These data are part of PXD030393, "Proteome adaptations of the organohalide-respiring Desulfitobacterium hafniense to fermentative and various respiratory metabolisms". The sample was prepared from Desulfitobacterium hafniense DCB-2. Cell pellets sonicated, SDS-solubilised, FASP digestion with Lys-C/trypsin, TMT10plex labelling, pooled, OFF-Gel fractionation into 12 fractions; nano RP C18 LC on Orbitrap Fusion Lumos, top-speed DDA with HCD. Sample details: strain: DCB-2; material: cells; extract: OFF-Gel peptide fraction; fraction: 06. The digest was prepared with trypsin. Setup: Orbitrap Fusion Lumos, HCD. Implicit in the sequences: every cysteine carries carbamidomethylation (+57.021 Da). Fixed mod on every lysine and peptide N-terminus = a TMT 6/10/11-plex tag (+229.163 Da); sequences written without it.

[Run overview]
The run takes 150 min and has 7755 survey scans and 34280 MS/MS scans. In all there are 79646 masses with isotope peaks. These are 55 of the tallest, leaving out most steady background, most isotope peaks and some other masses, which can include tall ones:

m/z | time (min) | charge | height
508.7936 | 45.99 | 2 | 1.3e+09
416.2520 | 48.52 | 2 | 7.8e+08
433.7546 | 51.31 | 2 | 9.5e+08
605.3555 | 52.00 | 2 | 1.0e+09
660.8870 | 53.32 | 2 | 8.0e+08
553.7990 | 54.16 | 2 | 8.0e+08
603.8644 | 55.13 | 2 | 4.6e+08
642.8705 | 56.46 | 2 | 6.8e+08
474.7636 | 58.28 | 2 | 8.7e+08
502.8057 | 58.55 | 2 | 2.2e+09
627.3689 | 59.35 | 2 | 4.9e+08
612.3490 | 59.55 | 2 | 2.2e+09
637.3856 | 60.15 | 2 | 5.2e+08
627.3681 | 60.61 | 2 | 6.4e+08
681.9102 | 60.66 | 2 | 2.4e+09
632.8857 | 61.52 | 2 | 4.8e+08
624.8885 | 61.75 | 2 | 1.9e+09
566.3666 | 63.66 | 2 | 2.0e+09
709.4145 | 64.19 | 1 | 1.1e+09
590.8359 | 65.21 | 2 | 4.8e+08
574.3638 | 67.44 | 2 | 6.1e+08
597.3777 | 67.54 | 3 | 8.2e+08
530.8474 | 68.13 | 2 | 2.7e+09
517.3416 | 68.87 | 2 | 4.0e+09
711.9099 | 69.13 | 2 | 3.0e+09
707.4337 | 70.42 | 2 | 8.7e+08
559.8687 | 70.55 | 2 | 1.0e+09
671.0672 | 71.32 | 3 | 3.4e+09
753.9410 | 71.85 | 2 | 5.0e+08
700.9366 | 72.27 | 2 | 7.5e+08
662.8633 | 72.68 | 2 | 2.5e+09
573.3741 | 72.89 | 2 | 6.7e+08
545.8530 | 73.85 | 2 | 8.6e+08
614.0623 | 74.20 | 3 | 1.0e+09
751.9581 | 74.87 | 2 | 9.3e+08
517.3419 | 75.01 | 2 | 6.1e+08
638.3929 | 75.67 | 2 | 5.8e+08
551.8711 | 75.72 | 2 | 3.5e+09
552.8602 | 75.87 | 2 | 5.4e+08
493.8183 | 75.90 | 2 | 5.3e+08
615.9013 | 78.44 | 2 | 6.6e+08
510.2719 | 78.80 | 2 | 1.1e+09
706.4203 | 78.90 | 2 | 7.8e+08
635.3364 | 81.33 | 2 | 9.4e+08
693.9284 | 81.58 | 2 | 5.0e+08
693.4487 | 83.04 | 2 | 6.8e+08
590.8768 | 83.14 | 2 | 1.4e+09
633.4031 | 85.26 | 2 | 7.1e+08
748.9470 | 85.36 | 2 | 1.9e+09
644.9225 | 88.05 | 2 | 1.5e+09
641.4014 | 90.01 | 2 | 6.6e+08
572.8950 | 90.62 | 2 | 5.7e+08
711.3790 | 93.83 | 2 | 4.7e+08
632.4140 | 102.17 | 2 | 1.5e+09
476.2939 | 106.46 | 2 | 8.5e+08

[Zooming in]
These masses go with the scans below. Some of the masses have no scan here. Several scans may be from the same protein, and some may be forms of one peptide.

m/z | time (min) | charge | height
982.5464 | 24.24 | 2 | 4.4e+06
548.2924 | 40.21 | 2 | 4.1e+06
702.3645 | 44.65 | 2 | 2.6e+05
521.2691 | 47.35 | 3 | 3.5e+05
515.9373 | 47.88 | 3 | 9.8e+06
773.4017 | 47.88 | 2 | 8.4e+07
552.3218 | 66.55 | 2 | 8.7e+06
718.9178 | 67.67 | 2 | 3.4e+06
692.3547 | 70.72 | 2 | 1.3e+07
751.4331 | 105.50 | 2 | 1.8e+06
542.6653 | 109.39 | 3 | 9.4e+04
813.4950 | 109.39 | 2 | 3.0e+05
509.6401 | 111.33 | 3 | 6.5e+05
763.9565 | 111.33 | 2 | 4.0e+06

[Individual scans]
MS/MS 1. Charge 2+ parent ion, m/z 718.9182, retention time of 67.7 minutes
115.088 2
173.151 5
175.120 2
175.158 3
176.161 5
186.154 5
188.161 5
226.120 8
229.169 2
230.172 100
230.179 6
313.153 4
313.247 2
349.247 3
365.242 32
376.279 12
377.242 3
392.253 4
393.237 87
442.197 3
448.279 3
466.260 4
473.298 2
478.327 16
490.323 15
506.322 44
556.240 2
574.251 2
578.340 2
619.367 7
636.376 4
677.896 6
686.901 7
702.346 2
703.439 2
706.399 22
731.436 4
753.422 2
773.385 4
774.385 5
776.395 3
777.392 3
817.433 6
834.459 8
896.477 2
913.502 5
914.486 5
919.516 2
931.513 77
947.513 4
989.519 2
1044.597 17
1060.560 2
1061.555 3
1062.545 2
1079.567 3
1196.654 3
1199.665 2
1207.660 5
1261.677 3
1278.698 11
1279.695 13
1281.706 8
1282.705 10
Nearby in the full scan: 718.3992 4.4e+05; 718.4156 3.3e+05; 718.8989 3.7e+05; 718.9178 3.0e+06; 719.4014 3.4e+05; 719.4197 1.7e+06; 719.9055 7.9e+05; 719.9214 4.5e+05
Rank 1: YLPQSENK
Probability correct: 0.99
Fragment matches:
ion	m/z
internal-PQ	226.12
tag ion	230.17
internal-PQS	313.15
a1	365.24
y1	376.28
b1	393.24
internal-PQSE	442.20
y6(2+)	466.26
y2-NH3	473.30
a2	478.33
y2	490.32
b2	506.32
internal-PQSEN	556.24
y3	619.37
a4	703.44
y4	706.40
b4	731.44
y5-NH3	817.43
y5	834.46
y6-H2O	913.50
y6-NH3	914.49
a6	919.52
y6	931.51
b6	947.51
y7	1044.60
b7	1061.56

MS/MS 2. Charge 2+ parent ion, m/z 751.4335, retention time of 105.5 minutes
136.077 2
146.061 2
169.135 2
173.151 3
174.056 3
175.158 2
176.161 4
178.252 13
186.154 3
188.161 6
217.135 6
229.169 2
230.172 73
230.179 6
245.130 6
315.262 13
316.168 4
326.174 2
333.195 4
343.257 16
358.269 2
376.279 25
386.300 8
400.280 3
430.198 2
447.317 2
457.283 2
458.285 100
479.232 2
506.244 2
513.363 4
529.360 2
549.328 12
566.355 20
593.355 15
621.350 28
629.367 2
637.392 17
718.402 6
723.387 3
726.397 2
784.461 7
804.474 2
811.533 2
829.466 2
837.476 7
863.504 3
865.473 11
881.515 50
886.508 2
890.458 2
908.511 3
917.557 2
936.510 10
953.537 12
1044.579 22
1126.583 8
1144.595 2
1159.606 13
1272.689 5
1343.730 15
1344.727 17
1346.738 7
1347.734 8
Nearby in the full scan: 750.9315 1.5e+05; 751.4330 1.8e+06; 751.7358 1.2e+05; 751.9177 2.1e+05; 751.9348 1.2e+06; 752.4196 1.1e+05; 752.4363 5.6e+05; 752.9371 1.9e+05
Rank 1: LDYPFAW(+3.99)K
Probability correct: 0.90
Fragment matches:
ion	m/z
imm. Y	136.08
internal-PF-CO	217.14
tag ion	230.17
internal-PF	245.13
a1	315.26
internal-PFA	316.17
b1	343.26
y1-H2O	358.27
y1	376.28
b2	458.29
internal-YPFA	479.23
internal-PFAW(+3.99)	506.24
y2-NH3	549.33
y2	566.36
a3	593.36
b3	621.35
y3	637.39
b4	718.40
y4	784.46
a5	837.48
b5	865.47
y5	881.52
a6	908.51
b6	936.51
y6	1044.58
b7	1126.58
y7	1159.61

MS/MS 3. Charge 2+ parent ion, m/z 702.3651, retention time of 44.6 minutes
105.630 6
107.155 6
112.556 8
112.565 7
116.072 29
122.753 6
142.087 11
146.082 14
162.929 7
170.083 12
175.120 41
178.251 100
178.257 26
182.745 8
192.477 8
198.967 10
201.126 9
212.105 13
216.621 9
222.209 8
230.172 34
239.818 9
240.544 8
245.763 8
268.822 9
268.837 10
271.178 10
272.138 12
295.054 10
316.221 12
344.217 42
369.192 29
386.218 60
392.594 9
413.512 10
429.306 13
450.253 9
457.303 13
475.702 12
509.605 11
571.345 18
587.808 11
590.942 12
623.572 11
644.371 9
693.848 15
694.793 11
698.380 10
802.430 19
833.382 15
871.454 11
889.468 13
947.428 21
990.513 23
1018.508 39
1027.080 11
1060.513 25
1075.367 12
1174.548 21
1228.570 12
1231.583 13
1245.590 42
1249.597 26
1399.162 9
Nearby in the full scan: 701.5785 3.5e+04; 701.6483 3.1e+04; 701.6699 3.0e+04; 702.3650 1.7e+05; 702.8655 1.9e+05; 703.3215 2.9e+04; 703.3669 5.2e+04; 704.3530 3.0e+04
Rank 1: NINSGSSEPNR
Probability correct: 0.99
Fragment matches:
ion	m/z
y1	175.12
tag ion	230.17
y2-NH3	272.14
a1	316.22
b1	344.22
y3-NH3	369.19
y3	386.22
a2	429.31
b2	457.30
b3	571.35
p-NH3(2+)	693.85
b5-NH3	698.38
b6	802.43
y8	833.38
b7-H2O	871.45
b7	889.47
y9	947.43
a8	990.51
b8	1018.51
y10	1060.51

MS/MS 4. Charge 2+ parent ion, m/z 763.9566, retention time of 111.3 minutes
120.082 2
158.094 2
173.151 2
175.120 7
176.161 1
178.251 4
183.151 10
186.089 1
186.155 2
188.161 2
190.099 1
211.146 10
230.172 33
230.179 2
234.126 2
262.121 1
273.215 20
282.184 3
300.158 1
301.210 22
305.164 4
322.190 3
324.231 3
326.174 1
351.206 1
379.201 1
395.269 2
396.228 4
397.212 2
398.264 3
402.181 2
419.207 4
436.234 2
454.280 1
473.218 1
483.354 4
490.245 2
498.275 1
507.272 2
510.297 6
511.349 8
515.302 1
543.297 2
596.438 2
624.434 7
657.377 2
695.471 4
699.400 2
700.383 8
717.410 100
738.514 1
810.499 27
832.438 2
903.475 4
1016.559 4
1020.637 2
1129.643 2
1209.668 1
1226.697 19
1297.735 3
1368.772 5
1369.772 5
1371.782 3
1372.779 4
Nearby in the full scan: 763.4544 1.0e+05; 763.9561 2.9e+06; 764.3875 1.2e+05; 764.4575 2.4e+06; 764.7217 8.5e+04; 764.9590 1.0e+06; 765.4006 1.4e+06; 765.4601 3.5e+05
Rank 1: APLLADPLANFR
Probability correct: 0.99
Fragment matches:
ion	m/z
imm. F	120.08
y1-NH3	158.09
y1	175.12
internal-PL-CO	183.15
internal-AN	186.09
internal-PL	211.15
tag ion	230.17
internal-NF-CO	234.13
internal-NF	262.12
a1	273.22
internal-PLA	282.18
internal-LAD	300.16
b1	301.21
y2-NH3	305.16
y2	322.19
internal-PLL	324.23
internal-DPL	326.17
internal-PLLA	395.27
internal-PLAN	396.23
internal-LADP	397.21
b2	398.26
y3-NH3	419.21
y3	436.23
a3	483.35
y4-NH3	490.25
y4	507.27
internal-PLLAD	510.30
b3	511.35
internal-PLANF	543.30
a4	596.44
b4	624.43
b5	695.47
y6-NH3	700.38
y6	717.41
b6	810.50
y7	832.44
y8	903.48
y9	1016.56
b8	1020.64
y10	1129.64
y11-NH3	1209.67
y11	1226.70

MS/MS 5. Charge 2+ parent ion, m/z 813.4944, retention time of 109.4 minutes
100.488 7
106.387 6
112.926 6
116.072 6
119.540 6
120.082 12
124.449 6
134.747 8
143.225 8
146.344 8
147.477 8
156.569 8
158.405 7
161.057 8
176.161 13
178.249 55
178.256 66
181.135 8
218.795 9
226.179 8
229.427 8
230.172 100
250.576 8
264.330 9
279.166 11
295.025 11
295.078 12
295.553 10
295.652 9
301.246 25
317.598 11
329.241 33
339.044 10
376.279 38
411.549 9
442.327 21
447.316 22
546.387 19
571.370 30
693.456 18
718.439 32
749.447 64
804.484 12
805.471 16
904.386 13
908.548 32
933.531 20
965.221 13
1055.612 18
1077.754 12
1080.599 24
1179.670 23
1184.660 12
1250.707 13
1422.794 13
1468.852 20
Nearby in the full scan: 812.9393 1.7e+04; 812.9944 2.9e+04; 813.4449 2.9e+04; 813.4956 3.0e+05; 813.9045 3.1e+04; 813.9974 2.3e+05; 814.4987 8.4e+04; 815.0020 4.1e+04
Rank 1: VLEFSQFVAK
Probability correct: 0.99
Fragment matches:
ion	m/z
imm. F	120.08
tag ion	230.17
a1	301.25
b1	329.24
y1	376.28
b2	442.33
y2	447.32
y3	546.39
b3	571.37
y4	693.46
b4	718.44
p-H2O(2+)	804.48
b5	805.47
y6	908.55
b6	933.53
y7	1055.61
b7	1080.60
b8	1179.67
y8	1184.66
b9	1250.71

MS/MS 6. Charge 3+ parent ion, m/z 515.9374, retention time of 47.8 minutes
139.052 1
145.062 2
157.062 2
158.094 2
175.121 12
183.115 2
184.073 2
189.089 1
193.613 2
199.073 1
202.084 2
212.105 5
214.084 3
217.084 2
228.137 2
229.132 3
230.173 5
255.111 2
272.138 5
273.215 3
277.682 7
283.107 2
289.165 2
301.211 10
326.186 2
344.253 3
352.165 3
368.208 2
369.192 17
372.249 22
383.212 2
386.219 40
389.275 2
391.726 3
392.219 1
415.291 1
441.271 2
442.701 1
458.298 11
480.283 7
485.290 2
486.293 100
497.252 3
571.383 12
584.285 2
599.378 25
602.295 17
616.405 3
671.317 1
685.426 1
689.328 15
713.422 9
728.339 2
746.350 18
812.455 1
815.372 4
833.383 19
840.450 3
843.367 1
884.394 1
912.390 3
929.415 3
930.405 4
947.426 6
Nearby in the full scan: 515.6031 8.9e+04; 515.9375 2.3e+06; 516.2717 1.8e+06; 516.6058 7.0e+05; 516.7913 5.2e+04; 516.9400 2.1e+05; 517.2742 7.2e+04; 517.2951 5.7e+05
Against scan 3, this peptide measures about 142.07 Da heavier. The peaks in common include scan 3's y1, y3, y8 and y9. Shifted by that mass: that scan's b1 to 486.29 (b3 here), b2 to 599.38 (b4 here), b3 to 713.42 (b5 here).
Rank 1: AANINSGSSEPNR
Probability correct: 0.99
Fragment matches:
ion	m/z
internal-SG	145.06
y1-NH3	158.09
y1	175.12
internal-NS-H2O	184.07
internal-SE-CO	189.09
y3(2+)	193.61
internal-SE-H2O	199.07
internal-NS	202.08
internal-PN	212.11
internal-SE	217.08
internal-NI	228.14
tag ion	230.17
y2-NH3	272.14
a1	273.22
y2	289.17
b1	301.21
a2	344.25
y3-H2O	368.21
y3-NH3	369.19
b2	372.25
y3	386.22
a3	458.30
b3	486.29
y4-H2O	497.25
a4	571.38
y5-H2O	584.29
b4	599.38
y5	602.30
y6-H2O	671.32
a5	685.43
y6	689.33
b5	713.42
y7-H2O	728.34
y7	746.35
y8-H2O	815.37
y8	833.38
b7-NH3	840.45
y9-H2O	929.42
y9-NH3	930.41
y9	947.43

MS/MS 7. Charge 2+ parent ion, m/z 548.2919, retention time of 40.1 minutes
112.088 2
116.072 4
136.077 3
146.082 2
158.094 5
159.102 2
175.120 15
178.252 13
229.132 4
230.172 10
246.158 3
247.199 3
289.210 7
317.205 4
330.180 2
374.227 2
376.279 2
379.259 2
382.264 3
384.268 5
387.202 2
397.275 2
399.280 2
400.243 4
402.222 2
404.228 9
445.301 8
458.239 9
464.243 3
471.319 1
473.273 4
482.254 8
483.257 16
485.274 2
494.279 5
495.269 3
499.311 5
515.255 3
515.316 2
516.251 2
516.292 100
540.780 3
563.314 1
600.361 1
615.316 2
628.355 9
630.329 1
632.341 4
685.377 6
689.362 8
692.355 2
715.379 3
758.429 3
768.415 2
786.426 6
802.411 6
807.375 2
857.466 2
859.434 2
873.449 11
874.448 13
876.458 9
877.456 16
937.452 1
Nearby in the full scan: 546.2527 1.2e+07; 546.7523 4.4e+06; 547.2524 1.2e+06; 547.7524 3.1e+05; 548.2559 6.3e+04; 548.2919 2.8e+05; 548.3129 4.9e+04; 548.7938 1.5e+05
Rank 1: SM(+15.99)VEGTAR
Probability correct: 0.99
Fragment matches:
ion	m/z
imm. R-NH3	112.09
y1-NH3	158.09
y1	175.12
y2-NH3	229.13
tag ion	230.17
y2	246.16
a1	289.21
b1	317.21
y3-NH3	330.18
y4-NH3	387.20
b2-CH4SO	400.24
y4	404.23
b2	464.24
b3-CH4SO	499.31
y5-NH3	516.25
p-CH4SO(2+)	516.29
b3	563.31
y6-NH3	615.32
b4-CH4SO	628.36
y6	632.34
b5-CH4SO	685.38
b4	692.36
y7-CH4SO	715.38
b6-CH4SO	786.43
b7-CH4SO	857.47

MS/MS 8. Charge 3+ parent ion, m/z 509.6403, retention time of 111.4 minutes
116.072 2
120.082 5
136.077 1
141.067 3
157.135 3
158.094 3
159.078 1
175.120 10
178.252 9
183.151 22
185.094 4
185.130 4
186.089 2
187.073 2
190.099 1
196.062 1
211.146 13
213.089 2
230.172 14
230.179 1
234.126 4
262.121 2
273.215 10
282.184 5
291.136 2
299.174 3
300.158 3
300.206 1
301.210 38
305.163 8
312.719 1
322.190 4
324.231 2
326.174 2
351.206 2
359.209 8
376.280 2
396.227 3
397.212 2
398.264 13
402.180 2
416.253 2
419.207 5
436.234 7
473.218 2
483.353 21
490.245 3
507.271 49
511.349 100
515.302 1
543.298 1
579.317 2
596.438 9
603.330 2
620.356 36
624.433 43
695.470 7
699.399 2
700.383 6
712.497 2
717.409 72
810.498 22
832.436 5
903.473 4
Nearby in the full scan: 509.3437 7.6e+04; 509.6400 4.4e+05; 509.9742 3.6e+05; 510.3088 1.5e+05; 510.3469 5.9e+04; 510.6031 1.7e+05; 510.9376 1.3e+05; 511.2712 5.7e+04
Same neutral mass as scan 4, at another charge and at about the same time. The peaks in common include that scan's b6, y1, y2, y3, y4, y6, y7 and y8.
Rank 1: APLLADPLANFR
Probability correct: 0.99
Fragment matches:
ion	m/z
imm. F	120.08
internal-LA-CO	157.14
y1-NH3	158.09
internal-AD-CO	159.08
y1	175.12
internal-PL-CO	183.15
internal-DP-CO	185.09
internal-LA	185.13
internal-AN	186.09
internal-AD	187.07
internal-PL	211.15
internal-DP	213.09
tag ion	230.17
internal-NF-CO	234.13
internal-NF	262.12
a1	273.22
internal-PLA	282.18
internal-LAN	299.17
internal-LAD	300.16
b1	301.21
y2-NH3	305.16
y2	322.19
internal-PLL	324.23
internal-DPL	326.17
y6(2+)	359.21
internal-PLAN	396.23
internal-LADP	397.21
b2	398.26
y3-NH3	419.21
y3	436.23
a3	483.35
y4-NH3	490.25
y4	507.27
b3	511.35
internal-PLANF	543.30
a4	596.44
y5-NH3	603.33
y5	620.36
b4	624.43
b5	695.47
y6-NH3	700.38
y6	717.41
b6	810.50
y7	832.44
y8	903.47

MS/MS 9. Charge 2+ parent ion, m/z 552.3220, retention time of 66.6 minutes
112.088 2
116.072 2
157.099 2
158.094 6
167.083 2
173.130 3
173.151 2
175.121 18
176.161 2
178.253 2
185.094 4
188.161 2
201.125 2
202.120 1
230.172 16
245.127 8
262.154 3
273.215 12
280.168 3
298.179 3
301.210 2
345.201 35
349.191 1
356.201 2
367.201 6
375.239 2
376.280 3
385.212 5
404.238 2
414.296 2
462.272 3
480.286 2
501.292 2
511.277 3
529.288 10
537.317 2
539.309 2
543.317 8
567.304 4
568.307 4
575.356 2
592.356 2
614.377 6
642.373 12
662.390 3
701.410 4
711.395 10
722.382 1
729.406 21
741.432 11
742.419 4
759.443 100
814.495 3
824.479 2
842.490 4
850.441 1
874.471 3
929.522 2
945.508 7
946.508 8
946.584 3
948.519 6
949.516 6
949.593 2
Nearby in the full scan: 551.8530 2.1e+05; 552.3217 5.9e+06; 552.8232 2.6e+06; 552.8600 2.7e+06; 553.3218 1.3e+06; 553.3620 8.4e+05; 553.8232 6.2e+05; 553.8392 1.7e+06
Rank 1: DPSLSISR
Probability correct: 0.99
Fragment matches:
ion	m/z
imm. R-NH3	112.09
internal-PS-CO	157.10
y1-NH3	158.09
internal-PS-H2O	167.08
internal-SL-CO	173.13
y1	175.12
internal-PS	185.09
internal-SL	201.13
tag ion	230.17
y2-NH3	245.13
y2	262.15
internal-PSL-H2O	280.17
internal-PSL	298.18
b1	345.20
y3	375.24
internal-PSLS	385.21
y4	462.27
a3	501.29
b3-H2O	511.28
b3	529.29
p-H2O(2+)	543.32
y5	575.36
a4	614.38
b4	642.37
y6	662.39
a5	701.41
b5-H2O	711.40
b5	729.41
y7-H2O	741.43
y7-NH3	742.42
y7	759.44
a6	814.50
b6-H2O	824.48
b6	842.49
b7	929.52

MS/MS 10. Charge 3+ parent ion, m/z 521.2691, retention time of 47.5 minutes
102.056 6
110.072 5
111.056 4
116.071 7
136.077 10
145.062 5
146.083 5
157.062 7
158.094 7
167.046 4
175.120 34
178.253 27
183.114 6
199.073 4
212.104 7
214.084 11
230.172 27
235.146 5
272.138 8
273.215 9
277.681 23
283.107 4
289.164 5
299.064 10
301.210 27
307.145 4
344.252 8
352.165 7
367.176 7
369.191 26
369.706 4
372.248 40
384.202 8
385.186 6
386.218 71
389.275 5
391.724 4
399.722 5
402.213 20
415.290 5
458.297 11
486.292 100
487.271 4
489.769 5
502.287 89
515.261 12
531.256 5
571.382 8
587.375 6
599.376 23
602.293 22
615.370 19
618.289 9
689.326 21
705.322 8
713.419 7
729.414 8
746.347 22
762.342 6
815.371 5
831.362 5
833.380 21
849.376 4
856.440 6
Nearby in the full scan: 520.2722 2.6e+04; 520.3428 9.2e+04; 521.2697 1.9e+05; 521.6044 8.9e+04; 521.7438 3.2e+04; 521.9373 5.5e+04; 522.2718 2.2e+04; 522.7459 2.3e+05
Rank 1: unassigned

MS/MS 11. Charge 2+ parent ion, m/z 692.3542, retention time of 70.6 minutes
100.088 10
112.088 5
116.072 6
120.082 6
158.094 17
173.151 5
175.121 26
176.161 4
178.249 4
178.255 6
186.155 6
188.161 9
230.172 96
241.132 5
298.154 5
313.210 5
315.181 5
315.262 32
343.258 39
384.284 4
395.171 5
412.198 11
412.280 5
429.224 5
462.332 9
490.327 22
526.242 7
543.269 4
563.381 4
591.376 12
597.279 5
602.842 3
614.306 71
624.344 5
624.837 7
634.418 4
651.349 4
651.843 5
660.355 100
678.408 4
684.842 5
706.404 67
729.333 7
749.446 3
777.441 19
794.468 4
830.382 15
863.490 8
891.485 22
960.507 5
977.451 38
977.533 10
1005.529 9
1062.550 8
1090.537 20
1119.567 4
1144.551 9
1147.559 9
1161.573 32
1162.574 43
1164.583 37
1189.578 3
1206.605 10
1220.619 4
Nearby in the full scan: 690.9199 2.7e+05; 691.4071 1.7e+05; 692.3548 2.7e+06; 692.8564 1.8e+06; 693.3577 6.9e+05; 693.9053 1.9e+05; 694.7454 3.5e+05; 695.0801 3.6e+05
Rank 1: LFTDANNGM(+15.99)R
Probability correct: 0.99
Fragment matches:
ion	m/z
imm. R-NH3	112.09
imm. F	120.08
y1-NH3	158.09
y1	175.12
tag ion	230.17
y3-CH4SO	315.18
a1	315.26
b1	343.26
y4-CH4SO	429.22
a2	462.33
b2	490.33
y5-CH4SO	543.27
a3	563.38
b3	591.38
y6-CH4SO	614.31
p-CH4SO(2+)	660.36
a4	678.41
b4	706.40
y7-CH4SO	729.33
a5	749.45
b5	777.44
y8-CH4SO	830.38
a6	863.49
b6	891.49
y9-CH4SO	977.45
a7	977.53
b7	1005.53
b8	1062.55

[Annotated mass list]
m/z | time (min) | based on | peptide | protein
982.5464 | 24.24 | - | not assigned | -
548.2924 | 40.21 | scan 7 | SM(+15.99)VEGTAR | rplK
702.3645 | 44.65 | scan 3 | NINSGSSEPNR | rplK
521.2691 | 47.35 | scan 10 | not assigned | -
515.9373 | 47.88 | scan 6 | AANINSGSSEPNR | rplK
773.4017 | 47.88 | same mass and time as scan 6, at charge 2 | AANINSGSSEPNR | rplK
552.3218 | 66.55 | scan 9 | DPSLSISR | menD
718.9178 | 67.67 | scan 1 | YLPQSENK | menD
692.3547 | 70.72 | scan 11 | LFTDANNGM(+15.99)R | 4Fe-4S ferredoxin (B8G0P8)
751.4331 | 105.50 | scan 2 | LDYPFAW(+3.99)K | menD
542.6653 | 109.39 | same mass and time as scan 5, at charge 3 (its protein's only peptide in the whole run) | VLEFSQFVAK | Glycolate oxidase iron-sulfur subunit (B8FVY4) (rests on one peptide)
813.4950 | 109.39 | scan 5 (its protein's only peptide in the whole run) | VLEFSQFVAK | Glycolate oxidase iron-sulfur subunit (B8FVY4) (rests on one peptide)
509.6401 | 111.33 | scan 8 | APLLADPLANFR | menD
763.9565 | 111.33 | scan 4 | APLLADPLANFR | menD

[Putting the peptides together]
- Scans 1, 2, 4, 8 and 9: 4 peptides of 2-succinyl-5-enolpyruvyl-6-hydroxy-3-cyclohexene-1-carboxylate synthase (menD, B8FTY8). These scans cover residues 185-192, 235-246, 310-317 and 473-480 of its 550 residues.
- Scans 3, 6 and 7: 3 peptides of Large ribosomal subunit protein uL11 (rplK, B8G1V0). These scans cover residues 82-94 and 126-133 of its 142 residues.